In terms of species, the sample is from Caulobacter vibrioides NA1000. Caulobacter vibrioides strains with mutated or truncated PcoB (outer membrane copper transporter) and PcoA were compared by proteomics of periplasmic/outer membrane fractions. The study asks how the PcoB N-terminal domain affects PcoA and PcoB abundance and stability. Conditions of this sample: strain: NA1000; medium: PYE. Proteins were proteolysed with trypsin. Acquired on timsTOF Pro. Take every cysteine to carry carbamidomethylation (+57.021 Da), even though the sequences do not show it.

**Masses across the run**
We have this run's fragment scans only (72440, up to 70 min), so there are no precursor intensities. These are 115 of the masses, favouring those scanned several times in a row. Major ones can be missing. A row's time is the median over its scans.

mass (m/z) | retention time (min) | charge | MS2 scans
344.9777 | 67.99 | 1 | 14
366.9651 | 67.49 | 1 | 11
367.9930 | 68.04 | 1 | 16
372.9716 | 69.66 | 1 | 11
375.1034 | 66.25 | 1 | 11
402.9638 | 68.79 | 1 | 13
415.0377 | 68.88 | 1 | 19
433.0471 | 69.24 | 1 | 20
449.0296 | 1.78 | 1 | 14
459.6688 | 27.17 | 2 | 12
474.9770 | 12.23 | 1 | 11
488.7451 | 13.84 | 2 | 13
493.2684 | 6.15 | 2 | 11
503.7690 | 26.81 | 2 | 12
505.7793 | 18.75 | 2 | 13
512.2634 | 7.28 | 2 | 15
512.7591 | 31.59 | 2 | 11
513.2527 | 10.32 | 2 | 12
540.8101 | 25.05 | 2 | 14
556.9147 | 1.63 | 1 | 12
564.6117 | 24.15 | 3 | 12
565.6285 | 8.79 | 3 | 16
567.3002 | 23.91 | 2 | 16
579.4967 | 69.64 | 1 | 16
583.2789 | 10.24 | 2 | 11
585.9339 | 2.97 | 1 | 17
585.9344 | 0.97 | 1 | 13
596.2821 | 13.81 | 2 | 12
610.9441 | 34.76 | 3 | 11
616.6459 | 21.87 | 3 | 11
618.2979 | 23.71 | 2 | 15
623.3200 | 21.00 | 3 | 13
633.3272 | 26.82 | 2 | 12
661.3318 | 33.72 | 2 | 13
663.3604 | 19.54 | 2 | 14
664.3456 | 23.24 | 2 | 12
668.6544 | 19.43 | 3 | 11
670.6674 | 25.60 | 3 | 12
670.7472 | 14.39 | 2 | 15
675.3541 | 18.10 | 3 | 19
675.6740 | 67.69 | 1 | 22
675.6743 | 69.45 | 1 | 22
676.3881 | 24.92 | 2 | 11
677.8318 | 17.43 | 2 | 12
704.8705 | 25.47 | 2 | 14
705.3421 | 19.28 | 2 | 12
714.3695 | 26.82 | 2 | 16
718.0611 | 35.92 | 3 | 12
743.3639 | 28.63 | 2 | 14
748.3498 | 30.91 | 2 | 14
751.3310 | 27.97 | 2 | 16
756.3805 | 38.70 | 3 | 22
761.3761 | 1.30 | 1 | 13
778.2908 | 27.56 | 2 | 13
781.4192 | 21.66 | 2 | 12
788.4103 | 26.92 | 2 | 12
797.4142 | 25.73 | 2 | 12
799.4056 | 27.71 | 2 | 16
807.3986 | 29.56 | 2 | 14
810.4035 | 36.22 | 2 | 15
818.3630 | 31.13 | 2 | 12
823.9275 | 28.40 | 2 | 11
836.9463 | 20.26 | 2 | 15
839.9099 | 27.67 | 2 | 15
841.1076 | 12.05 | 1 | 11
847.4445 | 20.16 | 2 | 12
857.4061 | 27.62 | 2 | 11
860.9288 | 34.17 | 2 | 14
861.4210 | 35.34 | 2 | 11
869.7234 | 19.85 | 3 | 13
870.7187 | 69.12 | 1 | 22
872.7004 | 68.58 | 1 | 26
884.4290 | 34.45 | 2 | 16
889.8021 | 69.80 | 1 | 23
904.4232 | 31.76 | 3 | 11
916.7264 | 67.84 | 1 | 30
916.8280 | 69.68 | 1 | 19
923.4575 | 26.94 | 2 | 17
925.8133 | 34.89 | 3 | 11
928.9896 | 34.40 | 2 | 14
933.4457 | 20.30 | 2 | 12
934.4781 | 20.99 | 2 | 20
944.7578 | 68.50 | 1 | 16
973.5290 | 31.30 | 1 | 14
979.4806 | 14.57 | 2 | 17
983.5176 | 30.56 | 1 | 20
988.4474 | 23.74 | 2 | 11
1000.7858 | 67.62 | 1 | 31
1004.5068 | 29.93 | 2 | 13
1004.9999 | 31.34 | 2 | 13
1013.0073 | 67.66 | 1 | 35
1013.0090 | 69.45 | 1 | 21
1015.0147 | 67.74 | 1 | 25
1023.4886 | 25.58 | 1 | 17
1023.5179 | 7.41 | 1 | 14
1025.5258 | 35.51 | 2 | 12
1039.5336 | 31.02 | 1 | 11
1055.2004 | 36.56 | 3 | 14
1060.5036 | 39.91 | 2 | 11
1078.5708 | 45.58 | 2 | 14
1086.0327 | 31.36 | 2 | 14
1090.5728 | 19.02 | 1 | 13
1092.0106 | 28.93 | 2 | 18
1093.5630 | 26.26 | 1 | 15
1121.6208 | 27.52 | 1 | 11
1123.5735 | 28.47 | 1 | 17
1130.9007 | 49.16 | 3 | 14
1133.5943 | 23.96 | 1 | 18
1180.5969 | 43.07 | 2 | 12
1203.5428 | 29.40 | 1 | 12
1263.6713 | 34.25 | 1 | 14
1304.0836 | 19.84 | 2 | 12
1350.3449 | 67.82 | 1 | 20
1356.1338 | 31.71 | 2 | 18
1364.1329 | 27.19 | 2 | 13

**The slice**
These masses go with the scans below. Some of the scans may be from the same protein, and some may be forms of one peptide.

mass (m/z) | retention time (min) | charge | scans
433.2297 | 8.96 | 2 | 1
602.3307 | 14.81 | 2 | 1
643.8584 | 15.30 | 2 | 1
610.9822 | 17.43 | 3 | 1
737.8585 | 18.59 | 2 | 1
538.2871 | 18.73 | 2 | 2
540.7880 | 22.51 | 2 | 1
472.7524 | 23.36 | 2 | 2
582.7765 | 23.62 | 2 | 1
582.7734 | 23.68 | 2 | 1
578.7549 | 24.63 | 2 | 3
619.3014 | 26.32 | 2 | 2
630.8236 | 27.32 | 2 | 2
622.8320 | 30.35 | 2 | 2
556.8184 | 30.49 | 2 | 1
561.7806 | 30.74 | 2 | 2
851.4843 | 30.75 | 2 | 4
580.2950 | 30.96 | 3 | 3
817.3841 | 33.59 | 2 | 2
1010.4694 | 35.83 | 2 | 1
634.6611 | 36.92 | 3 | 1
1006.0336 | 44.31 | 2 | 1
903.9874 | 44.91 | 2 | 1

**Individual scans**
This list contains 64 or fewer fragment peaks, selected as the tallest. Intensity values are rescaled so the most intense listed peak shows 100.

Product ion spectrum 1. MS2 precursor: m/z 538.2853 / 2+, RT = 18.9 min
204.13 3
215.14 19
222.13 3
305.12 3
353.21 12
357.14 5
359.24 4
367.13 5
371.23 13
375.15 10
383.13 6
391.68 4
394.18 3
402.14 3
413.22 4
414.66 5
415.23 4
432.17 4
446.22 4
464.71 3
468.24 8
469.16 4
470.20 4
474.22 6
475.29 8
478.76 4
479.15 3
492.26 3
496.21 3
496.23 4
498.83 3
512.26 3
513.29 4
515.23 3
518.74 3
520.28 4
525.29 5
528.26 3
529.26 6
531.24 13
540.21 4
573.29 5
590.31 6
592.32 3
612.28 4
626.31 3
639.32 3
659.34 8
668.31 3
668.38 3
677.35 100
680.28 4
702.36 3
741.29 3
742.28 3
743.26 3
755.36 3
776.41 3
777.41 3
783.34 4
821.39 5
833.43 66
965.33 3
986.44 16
Top candidate: EIGVSDTAVGK
Estimated probability: 99%
Other contenders: none
Interpreted peaks:
y2 204.13
y5 475.29
y6 590.31
y7 677.35
y8 776.41
y9 833.43
y6-NH3 573.29
y7-H2O 659.34
b5-H2O 468.24
b8-H2O 755.36
a2 215.14

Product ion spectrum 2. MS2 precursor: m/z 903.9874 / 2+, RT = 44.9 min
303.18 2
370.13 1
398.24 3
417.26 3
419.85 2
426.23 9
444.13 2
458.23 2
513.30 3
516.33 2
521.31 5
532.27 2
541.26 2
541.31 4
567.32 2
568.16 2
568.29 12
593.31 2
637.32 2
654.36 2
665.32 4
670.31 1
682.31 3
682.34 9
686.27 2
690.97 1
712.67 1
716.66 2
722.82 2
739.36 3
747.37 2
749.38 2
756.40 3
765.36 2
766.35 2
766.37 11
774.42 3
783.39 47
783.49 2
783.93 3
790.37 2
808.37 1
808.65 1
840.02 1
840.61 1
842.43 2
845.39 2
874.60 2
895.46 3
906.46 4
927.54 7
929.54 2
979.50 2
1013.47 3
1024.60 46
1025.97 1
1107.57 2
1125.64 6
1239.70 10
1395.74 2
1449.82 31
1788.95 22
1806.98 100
Top candidate: LEDPINTPPPAFVLGAR
Estimated probability: 90%
Other contenders: none
Interpreted peaks:
y3 303.18
y9 927.54
y10 1024.60
y11 1125.64
y14 1449.82
b5 568.29
b6 682.34
b7 783.39
y15-NH3++ 774.42
b6-NH3 665.32
b7-NH3 766.37
p 1806.98
int. PINT 426.23

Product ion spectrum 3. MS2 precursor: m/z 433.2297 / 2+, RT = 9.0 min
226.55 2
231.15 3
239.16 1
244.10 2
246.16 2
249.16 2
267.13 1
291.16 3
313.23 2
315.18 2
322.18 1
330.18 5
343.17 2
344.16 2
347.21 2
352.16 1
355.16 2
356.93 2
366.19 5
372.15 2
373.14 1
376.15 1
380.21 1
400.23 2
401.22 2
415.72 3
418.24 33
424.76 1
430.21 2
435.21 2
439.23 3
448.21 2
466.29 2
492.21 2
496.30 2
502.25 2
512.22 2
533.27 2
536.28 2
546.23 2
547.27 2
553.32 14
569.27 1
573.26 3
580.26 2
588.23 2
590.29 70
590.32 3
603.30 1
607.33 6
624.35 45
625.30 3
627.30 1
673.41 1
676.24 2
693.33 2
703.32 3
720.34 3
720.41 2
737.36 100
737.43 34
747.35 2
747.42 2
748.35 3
Top candidate: KFGDATAR
Estimated probability: 99%
Other contenders: none
Interpreted peaks:
y2 246.16
y3 347.21
y4 418.24
y5 533.27
y6 590.29
y7 737.36
b4 448.21
y3-NH3 330.18
y4-H2O 400.23
y4-NH3 401.22
y6-NH3 573.26
y7-NH3 720.34
b3-H2O 315.18
b4-H2O 430.21

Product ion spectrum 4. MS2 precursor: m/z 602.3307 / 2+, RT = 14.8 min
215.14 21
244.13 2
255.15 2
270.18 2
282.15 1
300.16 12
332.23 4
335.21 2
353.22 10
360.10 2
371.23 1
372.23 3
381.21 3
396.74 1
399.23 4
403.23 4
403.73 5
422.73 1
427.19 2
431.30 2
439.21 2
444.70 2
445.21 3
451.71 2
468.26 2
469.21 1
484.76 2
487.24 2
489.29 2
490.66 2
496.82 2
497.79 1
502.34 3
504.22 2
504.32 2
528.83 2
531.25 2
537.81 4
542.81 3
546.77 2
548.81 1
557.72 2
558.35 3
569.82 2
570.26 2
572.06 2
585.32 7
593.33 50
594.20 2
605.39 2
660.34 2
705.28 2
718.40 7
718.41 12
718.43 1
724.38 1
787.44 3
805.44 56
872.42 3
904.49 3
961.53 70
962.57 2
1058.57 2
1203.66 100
Relative to scan 1, the neutral mass is about 128.09 Da heavier. Shifted by that mass: that scan's y2 to 332.23 (y3 here), y6 to 718.41 (y7 here), y7 to 805.44 (y8 here), y9 to 961.53 (y10 here).
Top candidate: EIGVSDTAVGKK
Estimated probability: 99%
Other contenders: none
Interpreted peaks:
y3 332.23
y4 431.30
y5 502.34
y7 718.41
y8 805.44
y8++ 403.23
y10 961.53
y11++ 537.81
b3 300.16
b4 399.23
b9 872.42
y8-H2O 787.44
b4-H2O 381.21
a2 215.14
a4 371.23
p-H2O++ 593.33
p 1203.66
int. GVS 244.13

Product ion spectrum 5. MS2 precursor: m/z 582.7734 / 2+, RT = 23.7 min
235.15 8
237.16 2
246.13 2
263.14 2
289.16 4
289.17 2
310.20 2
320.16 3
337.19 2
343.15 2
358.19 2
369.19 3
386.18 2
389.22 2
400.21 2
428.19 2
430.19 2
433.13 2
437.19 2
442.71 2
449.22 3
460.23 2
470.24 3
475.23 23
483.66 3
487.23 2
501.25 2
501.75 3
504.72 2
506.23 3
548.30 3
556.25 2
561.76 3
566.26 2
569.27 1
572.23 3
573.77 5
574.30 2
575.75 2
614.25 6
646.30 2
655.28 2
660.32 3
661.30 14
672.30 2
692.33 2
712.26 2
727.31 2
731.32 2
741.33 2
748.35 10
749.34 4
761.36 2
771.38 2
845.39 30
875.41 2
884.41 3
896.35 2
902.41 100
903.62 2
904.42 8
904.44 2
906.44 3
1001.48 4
Top candidate: YVGPSWADNR
Estimated probability: 99%
Other contenders: none
Interpreted peaks:
y2 289.17
y4 475.23
y5 661.30
y6 748.35
y7 845.39
y8 902.41
y9 1001.48
y9++ 501.25
b2 263.14
b3 320.16
b7 761.36
y3-H2O 386.18
y6-NH3 731.32
y8-H2O 884.41
y8-H2O++ 442.71
b6-H2O 672.30
a2 235.15
p-H2O++ 573.77

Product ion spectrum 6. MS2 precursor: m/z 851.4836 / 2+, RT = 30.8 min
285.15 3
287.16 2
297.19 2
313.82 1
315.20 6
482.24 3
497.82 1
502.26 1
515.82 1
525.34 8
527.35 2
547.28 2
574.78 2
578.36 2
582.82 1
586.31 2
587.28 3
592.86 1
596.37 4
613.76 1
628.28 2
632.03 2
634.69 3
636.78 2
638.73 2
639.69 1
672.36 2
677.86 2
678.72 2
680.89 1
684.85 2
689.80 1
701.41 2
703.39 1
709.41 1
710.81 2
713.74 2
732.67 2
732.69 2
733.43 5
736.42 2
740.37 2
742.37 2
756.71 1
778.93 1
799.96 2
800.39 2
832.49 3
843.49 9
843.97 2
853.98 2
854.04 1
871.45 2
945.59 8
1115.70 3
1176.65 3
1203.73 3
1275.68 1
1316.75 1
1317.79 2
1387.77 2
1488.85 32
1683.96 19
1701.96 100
Top candidate: NVATNSGLIVHAPLPAK
Estimated probability: 99%
Other contenders: none
Interpreted peaks:
y3 315.20
y5 525.34
y6 596.37
y7 733.43
y8 832.49
y9 945.59
y11 1115.70
y13 1316.75
y14++ 709.41
y15 1488.85
b6 587.28
b14 1387.77
y3-H2O 297.19
y12-H2O++ 592.86
y15-NH3++ 736.42
b5-H2O 482.24
b8-NH3 740.37
p 1701.96

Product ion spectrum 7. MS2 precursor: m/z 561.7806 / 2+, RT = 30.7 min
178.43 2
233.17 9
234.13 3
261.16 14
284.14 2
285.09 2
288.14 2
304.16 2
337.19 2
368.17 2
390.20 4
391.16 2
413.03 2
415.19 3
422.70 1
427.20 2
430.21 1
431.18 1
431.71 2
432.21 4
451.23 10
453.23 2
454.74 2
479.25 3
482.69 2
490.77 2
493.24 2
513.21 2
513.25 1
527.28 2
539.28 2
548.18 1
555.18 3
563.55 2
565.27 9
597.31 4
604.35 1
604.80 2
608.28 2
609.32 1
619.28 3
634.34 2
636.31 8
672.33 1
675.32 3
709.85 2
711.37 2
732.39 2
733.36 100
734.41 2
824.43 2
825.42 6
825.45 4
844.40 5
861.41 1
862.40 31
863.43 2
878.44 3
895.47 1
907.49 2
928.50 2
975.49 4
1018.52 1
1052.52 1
Top candidate: FLEPANFER
Estimated probability: 99%
Other contenders: none
Interpreted peaks:
y2 304.16
y3 451.23
y4 565.27
y5 636.31
y6 733.36
y7 862.40
y7++ 431.71
y8 975.49
b2 261.16
b3 390.20
b6 672.33
y5-NH3 619.28
y7-H2O 844.40
y7-H2O++ 422.70
y8-H2O++ 479.25
a2 233.17
int. NFE 391.16
int. PANF 430.21

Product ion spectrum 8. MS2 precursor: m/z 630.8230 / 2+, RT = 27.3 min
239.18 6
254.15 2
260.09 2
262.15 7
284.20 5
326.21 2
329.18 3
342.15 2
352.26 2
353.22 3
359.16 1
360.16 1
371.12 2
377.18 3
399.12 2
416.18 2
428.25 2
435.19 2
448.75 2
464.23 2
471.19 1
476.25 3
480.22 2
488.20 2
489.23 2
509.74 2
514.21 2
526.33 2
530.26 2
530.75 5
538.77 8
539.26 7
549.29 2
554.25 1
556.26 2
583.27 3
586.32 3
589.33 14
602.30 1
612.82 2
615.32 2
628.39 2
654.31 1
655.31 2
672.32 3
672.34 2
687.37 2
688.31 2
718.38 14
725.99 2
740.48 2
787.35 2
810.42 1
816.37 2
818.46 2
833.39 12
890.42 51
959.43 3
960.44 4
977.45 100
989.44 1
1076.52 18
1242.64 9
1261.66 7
Top candidate: ALVSGDELVDSR
Estimated probability: 99%
Other contenders: none
Interpreted peaks:
y2 262.15
y3 377.18
y4 476.25
y5 589.33
y6 718.38
y7 833.39
y8 890.42
y9 977.45
y9++ 489.23
y10 1076.52
y10++ 538.77
b3 284.20
b5 428.25
b7 672.32
y3-NH3 360.16
y7-NH3 816.37
y9-H2O 959.43
y9-NH3 960.44
y9-H2O++ 480.22
y10-NH3++ 530.26
b4-H2O 353.22
b7-H2O 654.31
int. SGD 260.09
int. VSGD 359.16

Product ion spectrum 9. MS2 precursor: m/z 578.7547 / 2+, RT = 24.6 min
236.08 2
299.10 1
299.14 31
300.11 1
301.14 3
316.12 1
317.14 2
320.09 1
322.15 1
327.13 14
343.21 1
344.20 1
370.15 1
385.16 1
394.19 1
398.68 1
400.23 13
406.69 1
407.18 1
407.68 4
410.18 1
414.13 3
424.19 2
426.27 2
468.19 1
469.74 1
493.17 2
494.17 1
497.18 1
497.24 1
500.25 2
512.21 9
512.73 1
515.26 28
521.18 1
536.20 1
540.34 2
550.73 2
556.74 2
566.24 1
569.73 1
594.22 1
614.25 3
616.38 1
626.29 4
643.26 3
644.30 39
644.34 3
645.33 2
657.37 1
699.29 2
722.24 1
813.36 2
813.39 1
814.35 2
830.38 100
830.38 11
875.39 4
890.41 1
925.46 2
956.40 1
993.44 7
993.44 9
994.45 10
Top candidate: YYWEDGAPR
Estimated probability: 99%
Other contenders: none
Interpreted peaks:
y3 343.21
y4 400.23
y5 515.26
y6 644.30
y7 830.38
y8 993.44
b2 327.13
y5-H2O 497.24
y6-H2O 626.29
y7-NH3 813.36
y7-H2O++ 406.69
y7-NH3++ 407.18
a2 299.14
int. YWED 594.22
y8 M+1 994.45

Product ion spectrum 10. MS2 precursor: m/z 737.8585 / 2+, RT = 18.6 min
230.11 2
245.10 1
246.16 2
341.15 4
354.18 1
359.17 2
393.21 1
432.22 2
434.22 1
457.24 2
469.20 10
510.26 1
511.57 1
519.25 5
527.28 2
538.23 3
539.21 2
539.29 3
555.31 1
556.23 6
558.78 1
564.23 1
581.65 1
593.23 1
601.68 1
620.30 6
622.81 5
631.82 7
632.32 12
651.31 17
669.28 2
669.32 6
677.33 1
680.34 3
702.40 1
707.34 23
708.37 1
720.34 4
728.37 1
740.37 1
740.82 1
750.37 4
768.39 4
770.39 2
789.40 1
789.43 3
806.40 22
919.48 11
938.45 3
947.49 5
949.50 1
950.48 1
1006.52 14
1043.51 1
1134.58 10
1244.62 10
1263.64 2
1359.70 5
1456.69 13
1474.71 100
Top candidate: DPQQSIVSTSGEAR
Estimated probability: 99%
Other contenders: none
Interpreted peaks:
y4 432.22
y5 519.25
y6 620.30
y7 707.34
y8 806.40
y9 919.48
y10 1006.52
y11 1134.58
y12++ 631.82
y13 1359.70
y13++ 680.34
b3 341.15
b4 469.20
b5 556.23
b6 669.32
b7 768.39
b10 1043.51
y11-H2O++ 558.78
y12-H2O 1244.62
y12-H2O++ 622.81
b5-H2O 538.23
b5-NH3 539.21
b6-H2O 651.31
b7-H2O 750.37
b9-H2O 938.45
p 1474.71
int. PQQ 354.18
int. QQSI 457.24

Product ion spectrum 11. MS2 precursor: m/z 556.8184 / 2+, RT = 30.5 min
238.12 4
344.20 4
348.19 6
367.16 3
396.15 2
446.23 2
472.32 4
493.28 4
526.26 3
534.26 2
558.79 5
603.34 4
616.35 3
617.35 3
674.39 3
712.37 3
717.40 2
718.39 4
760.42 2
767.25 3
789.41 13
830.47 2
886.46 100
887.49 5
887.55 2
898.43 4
Top candidate: LLPDAEIVSR
Estimated probability: 90%
Other contenders: none
Interpreted peaks:
y5 603.34
y6 674.39
y7 789.41
y8 886.46

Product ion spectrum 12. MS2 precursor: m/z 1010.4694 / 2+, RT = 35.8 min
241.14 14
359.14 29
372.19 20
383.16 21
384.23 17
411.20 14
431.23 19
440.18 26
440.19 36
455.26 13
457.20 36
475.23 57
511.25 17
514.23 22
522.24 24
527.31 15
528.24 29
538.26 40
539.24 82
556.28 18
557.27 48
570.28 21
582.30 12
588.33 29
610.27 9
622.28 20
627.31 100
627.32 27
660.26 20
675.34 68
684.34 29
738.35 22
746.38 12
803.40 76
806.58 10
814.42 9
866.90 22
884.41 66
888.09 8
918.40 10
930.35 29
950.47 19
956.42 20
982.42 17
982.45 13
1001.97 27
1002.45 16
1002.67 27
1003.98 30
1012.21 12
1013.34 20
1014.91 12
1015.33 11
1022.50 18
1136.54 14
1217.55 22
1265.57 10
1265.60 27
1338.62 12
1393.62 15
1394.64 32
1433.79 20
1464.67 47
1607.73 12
Top candidate: VGDNAVAGAEDAFGASIGNER
Estimated probability: 99%
Other contenders: none
Interpreted peaks:
y4 475.23
y6 675.34
y7 746.38
y8 803.40
y9 950.47
y10++ 511.25
y11 1136.54
y12 1265.57
y14 1393.62
y15 1464.67
b5 457.20
b7 627.31
b8 684.34
b10 884.41
b13 1217.55
b5-NH3 440.18
b6-H2O 538.26
b6-NH3 539.24
b7-NH3 610.27
b9-NH3 738.35
b11-NH3 982.42
p-NH3++ 1001.97
int. SIGN 372.19

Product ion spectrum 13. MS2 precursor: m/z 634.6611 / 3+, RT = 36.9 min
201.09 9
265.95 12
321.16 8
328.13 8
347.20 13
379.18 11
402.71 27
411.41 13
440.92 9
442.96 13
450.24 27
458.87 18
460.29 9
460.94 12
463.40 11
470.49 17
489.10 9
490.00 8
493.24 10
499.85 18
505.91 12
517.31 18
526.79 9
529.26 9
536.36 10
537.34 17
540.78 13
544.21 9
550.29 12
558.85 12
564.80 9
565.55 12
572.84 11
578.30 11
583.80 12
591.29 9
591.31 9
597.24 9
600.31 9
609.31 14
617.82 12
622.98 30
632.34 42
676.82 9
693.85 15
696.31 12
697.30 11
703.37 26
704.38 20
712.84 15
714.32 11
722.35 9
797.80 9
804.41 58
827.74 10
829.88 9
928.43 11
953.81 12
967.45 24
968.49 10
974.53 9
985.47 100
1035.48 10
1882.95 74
Top candidate: ENYAHVLTGITADGLATR
Estimated probability: 99%
Other contenders: none
Interpreted peaks:
y3 347.20
y4 460.29
y5 517.31
y6 632.34
y7 703.37
y8 804.41
y8++ 402.71
y10 974.53
b6 714.32
b9 985.47
b9++ 493.24
b11++ 600.31
y9-H2O++ 450.24
y14-NH3++ 704.38
b5-H2O 597.24
b6-H2O 696.31
b6-NH3 697.30
b9-H2O 967.45
b10-H2O++ 540.78
b11-H2O++ 591.29
b14-H2O++ 712.84

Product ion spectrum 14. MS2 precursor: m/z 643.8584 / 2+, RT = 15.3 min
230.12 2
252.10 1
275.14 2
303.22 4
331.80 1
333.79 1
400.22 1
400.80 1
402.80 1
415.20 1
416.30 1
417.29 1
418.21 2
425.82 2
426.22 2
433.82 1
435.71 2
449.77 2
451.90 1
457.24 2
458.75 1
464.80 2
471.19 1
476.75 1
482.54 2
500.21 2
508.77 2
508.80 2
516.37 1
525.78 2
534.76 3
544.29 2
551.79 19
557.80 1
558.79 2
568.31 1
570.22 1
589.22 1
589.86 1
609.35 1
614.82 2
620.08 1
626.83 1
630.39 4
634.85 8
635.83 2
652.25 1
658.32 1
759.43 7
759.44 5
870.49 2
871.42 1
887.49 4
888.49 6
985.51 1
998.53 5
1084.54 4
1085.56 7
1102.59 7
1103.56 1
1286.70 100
Top candidate: ALSQQEDVIKR
Estimated probability: 99%
Other contenders: none
Interpreted peaks:
y2 303.22
y3 416.30
y5 630.39
y6 759.44
y7 887.49
y9 1102.59
y9++ 551.79
b4 400.22
b8 871.42
y8-NH3 998.53
y9-NH3 1085.56
p-H2O++ 634.85
p 1286.70
int. LSQQ 457.24

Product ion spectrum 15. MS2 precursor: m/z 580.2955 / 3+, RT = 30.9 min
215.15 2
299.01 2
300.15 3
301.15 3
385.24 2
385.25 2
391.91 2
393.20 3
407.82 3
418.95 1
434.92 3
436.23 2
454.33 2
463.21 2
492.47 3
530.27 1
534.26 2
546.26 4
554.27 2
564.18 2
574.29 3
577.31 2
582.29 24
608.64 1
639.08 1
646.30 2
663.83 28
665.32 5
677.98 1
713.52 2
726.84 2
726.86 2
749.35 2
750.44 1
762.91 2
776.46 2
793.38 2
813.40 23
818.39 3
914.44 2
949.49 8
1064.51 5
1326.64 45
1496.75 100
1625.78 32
Top candidate: LEGLYVDRPASFTDR
Estimated probability: 99%
Other contenders: none
Interpreted peaks:
y7 793.38
y8 949.49
y9 1064.51
y10++ 582.29
y11 1326.64
y11++ 663.83
y13 1496.75
y14 1625.78
y14++ 813.40
b3 300.15
p-H2O+++ 574.29
int. EGLY 463.21
int. YVDR 534.26

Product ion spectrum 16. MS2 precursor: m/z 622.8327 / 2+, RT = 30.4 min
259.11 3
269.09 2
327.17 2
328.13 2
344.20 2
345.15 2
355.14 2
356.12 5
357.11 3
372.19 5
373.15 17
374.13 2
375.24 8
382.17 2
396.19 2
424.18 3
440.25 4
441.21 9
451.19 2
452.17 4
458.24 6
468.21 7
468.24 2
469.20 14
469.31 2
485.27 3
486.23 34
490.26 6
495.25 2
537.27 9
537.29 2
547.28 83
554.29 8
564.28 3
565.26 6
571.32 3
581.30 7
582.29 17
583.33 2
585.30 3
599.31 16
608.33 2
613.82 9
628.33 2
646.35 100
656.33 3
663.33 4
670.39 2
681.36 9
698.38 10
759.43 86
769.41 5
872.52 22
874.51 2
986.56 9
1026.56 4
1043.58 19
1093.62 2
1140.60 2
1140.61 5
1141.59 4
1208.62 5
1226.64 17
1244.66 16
Top candidate: no reliable match

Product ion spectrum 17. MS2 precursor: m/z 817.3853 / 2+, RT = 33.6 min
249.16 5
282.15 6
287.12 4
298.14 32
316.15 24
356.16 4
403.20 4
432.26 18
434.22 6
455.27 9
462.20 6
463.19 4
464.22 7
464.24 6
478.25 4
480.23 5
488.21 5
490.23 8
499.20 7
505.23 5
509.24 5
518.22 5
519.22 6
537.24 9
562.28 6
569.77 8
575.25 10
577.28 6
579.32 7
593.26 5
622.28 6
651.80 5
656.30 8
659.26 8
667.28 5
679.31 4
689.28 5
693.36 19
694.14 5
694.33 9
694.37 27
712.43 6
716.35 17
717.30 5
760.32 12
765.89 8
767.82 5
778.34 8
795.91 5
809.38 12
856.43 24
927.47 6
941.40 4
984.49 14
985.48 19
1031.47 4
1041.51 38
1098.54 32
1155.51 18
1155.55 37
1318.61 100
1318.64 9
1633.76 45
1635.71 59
Top candidate: DSLYGGGGAYNFGTVR
Estimated probability: 99%
Other contenders: none
Interpreted peaks:
y4 432.26
y5 579.32
y6 693.36
y7 856.43
y8 927.47
y8++ 464.24
y9 984.49
y10 1041.51
y11 1098.54
y12 1155.55
y13 1318.61
y14++ 716.35
b3 316.15
b6 593.26
b9 778.34
b10 941.40
y12-NH3++ 569.77
b3-H2O 298.14
b5-H2O 518.22
b6-H2O 575.25
b8-H2O 689.28
b9-H2O 760.32
p 1633.76

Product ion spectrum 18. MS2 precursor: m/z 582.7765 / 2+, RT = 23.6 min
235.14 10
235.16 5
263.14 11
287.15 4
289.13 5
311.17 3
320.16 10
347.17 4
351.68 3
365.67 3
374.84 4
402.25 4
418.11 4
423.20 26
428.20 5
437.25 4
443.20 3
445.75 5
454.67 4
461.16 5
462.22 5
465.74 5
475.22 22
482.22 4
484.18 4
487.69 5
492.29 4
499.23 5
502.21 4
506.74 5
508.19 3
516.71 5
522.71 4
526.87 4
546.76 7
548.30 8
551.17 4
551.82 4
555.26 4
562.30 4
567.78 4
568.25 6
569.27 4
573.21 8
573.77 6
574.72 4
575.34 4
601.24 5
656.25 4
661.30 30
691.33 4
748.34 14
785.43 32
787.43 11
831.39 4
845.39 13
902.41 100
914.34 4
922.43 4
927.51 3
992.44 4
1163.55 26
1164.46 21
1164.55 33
The same precursor as scan 5 and at about the same time. The peaks in common include that scan's b2, b3, y4, y5, y6, y7 and y8.
Top candidate: YVGPSWADNR
Estimated probability: 99%
Other contenders: none
Interpreted peaks:
y4 475.22
y5 661.30
y6 748.34
y7 845.39
y7++ 423.20
y8 902.41
b2 263.14
b3 320.16
y6-H2O++ 365.67
y8-NH3++ 443.20
a2 235.14
p-H2O++ 573.77
p 1164.55

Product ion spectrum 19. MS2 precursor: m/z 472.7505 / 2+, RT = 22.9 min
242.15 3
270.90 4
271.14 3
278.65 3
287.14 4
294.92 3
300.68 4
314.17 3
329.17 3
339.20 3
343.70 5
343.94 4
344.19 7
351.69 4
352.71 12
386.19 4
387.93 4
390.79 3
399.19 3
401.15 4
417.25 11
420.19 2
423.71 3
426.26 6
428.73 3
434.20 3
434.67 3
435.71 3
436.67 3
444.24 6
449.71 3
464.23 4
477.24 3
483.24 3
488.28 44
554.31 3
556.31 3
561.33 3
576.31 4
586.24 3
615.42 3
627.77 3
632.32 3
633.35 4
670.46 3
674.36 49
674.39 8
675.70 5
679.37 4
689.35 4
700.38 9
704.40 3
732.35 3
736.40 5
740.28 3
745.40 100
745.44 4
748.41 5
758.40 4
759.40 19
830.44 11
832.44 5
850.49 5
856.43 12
Top candidate: AQAWAIER
Estimated probability: 95%
Other contenders: none
Interpreted peaks:
y3 417.25
y4 488.28
y5 674.36
y6 745.40
b3 271.14
y7-NH3 856.43
p-NH3++ 464.23
int. AIE 314.17

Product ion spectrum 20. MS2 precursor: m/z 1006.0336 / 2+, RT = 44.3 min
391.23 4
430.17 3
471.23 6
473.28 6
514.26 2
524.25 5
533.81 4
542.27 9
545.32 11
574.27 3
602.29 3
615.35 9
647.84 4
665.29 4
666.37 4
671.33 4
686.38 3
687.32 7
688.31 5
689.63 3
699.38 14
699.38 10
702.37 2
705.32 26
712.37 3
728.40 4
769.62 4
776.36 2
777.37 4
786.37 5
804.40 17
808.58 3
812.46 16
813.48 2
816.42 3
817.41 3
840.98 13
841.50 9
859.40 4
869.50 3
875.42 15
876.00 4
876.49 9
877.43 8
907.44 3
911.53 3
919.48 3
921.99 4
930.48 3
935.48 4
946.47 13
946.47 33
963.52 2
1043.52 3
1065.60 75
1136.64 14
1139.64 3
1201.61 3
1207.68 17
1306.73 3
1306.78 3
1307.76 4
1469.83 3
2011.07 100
Top candidate: EMAPIYVAAPGVLPQEVAR
Estimated probability: 99%
Other contenders: none
Interpreted peaks:
y6 699.38
y7 812.46
y8 911.53
y10 1065.60
y11 1136.64
y12 1207.68
y13 1306.73
y14 1469.83
y17++ 876.00
b5 542.27
b6 705.32
b7 804.40
b8 875.42
b9 946.47
b10 1043.52
b5-H2O 524.25
b6-H2O 687.32
b7-H2O 786.37
p 2011.07
int. PIYV 473.28
int. PIYVAA 615.35

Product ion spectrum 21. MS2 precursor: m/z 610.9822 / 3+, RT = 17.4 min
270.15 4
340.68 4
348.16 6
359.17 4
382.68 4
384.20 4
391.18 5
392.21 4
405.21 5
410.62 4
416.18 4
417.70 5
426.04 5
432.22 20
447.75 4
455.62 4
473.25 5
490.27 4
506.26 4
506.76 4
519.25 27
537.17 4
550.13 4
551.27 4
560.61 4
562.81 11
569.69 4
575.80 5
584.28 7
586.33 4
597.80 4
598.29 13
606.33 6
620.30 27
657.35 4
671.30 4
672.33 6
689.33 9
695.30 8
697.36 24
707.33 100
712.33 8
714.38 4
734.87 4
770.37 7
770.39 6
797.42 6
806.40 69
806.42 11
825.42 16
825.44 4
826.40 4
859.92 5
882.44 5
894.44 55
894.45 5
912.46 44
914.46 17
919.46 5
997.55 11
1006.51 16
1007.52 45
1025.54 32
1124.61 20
Relative to scan 10, the neutral mass is about 356.22 Da heavier. Recurring here: scan 10's y4, y5, y6, y7, y8 and y10. Shifted by that mass: scan 10's b3 to 697.36 (b6 here), b4 to 825.42 (b7 here), b5 to 912.46 (b8 here), b6 to 1025.54 (b9 here), b7 to 1124.61 (b10 here).
Top candidate: ISRDPQQSIVSTSGEAR
Estimated probability: 99%
Other contenders: none
Interpreted peaks:
y4 432.22
y5 519.25
y6 620.30
y7 707.33
y8 806.40
y10 1006.51
b6 697.36
b7 825.42
b8 912.46
b9 1025.54
b10 1124.61
b10++ 562.81
b11++ 606.33
y7-H2O 689.33
b6-NH3++ 340.68
b8-H2O 894.44
b9-H2O 1007.52
b11-NH3++ 597.80
a7 797.42
a9 997.55
int. SRD 359.17

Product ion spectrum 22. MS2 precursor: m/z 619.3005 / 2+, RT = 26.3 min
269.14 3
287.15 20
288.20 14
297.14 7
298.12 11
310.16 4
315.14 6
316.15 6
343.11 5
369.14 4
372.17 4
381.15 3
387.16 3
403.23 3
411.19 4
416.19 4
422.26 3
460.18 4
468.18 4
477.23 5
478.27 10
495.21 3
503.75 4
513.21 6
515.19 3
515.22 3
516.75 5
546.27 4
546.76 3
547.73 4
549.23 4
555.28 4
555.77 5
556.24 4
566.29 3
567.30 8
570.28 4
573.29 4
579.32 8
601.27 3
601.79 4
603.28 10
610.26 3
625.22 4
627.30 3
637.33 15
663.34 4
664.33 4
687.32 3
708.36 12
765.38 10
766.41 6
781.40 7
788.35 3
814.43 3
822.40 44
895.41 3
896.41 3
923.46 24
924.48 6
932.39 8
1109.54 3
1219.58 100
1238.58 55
Top candidate: QWTGGAAYDLR
Estimated probability: 99%
Other contenders: none
Interpreted peaks:
y2 288.20
y3 403.23
y4 566.29
y5 637.33
y6 708.36
y7 765.38
y8 822.40
y9 923.46
y10 1109.54
y10++ 555.28
b2 315.14
b3 416.19
b6 601.27
y5-H2O++ 310.16
y10-H2O++ 546.27
y10-NH3++ 546.76
b2-H2O 297.14
b2-NH3 298.12
b5-NH3 513.21
b9-H2O 932.39
a2 287.15

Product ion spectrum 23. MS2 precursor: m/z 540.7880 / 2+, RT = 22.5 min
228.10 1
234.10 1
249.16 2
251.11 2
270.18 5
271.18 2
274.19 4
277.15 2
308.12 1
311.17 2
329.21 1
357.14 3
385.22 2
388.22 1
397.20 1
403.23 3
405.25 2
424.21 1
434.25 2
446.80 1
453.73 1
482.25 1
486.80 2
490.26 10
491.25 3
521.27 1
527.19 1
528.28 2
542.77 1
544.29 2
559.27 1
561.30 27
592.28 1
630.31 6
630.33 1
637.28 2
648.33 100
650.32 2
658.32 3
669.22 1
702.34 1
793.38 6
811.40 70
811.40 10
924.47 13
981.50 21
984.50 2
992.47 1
Top candidate: VGLYSASEVR
Estimated probability: 99%
Other contenders: none
Interpreted peaks:
y3 403.23
y4 490.26
y5 561.30
y6 648.33
y7 811.40
y8 924.47
y9 981.50
y9++ 491.25
b3 270.18
y3-H2O 385.22
y7-H2O 793.38
y7-H2O++ 397.20
y8-H2O++ 453.73
y9-H2O++ 482.25
int. LY-CO 249.16
int. LY 277.15

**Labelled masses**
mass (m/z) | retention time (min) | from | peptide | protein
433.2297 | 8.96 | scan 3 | KFGDATAR | secD
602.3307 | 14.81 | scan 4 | EIGVSDTAVGKK | Ubiquinol-cytochrome C reductase chaperone (A0A0H3C9C4)
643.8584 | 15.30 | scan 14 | ALSQQEDVIKR | ATP-dependent DNA helicase (A0A0H3C6D8)
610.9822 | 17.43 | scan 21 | ISRDPQQSIVSTSGEAR | TonB-dependent receptor (A0A0H3C632)
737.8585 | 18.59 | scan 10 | DPQQSIVSTSGEAR | TonB-dependent receptor (A0A0H3C632)
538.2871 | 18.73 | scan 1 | EIGVSDTAVGK | Ubiquinol-cytochrome C reductase chaperone (A0A0H3C9C4)
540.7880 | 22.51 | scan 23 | VGLYSASEVR | TonB-dependent receptor (A0A0H3C632)
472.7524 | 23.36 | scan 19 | AQAWAIER | GST / metaxin-like protein (A0A0H3CAC5)
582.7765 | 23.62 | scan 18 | YVGPSWADNR | TonB-dependent receptor (A0A0H3C632)
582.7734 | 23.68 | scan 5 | YVGPSWADNR | TonB-dependent receptor (A0A0H3C632)
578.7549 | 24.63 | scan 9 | YYWEDGAPR | Outer membrane protein (A0A0H3CC64)
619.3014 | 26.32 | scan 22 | QWTGGAAYDLR | TonB-dependent receptor (A0A0H3C632)
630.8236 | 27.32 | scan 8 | ALVSGDELVDSR | secD
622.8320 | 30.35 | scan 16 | unknown | -
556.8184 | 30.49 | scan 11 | LLPDAEIVSR | ATP-dependent DNA helicase (A0A0H3C6D8)
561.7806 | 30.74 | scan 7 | FLEPANFER | GST / metaxin-like protein (A0A0H3CAC5)
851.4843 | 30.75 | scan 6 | NVATNSGLIVHAPLPAK | TonB-dependent receptor (A0A0H3C632)
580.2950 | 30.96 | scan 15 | LEGLYVDRPASFTDR | TonB-dependent receptor (A0A0H3C632)
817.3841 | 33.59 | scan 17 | DSLYGGGGAYNFGTVR | TonB-dependent receptor (A0A0H3C632)
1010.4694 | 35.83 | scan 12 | VGDNAVAGAEDAFGASIGNER | TonB-dependent receptor (A0A0H3C632)
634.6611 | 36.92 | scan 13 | ENYAHVLTGITADGLATR | TonB-dependent receptor (A0A0H3C632)
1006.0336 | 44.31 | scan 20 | EMAPIYVAAPGVLPQEVAR | TonB-dependent receptor (A0A0H3C632)
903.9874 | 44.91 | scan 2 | LEDPINTPPPAFVLGAR | TonB-dependent receptor (A0A0H3C632)

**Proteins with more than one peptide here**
- Scans 1 and 4: 2 peptides of Ubiquinol-cytochrome C reductase chaperone (CCNA_01429, A0A0H3C9C4). These scans cover residues 88-99 of its 176 residues.
- Scans 2, 5, 6, 10, 12, 13, 15, 17, 18, 20, 21, 22 and 23: 12 peptides of TonB-dependent receptor (CCNA_00700, A0A0H3C632). These scans cover residues 28-58, 70-84, 199-217, 220-246, 262-279, 281-297, 321-353 and 360-370 of its 641 residues.
- Scans 3 and 8: 2 peptides of Protein translocase subunit SecD (secD, A0A0H3C9Q4). These scans cover residues 254-265 and 287-294 of its 532 residues.
- Scans 7 and 19: 2 peptides of GST / metaxin-like protein (CCNA_02396, A0A0H3CAC5). These scans cover residues 87-94 and 109-117 of its 242 residues.
- Scans 11 and 14: 2 peptides of ATP-dependent DNA helicase (CCNA_00694, A0A0H3C6D8). These scans cover residues 142-151 and 347-357 of its 855 residues.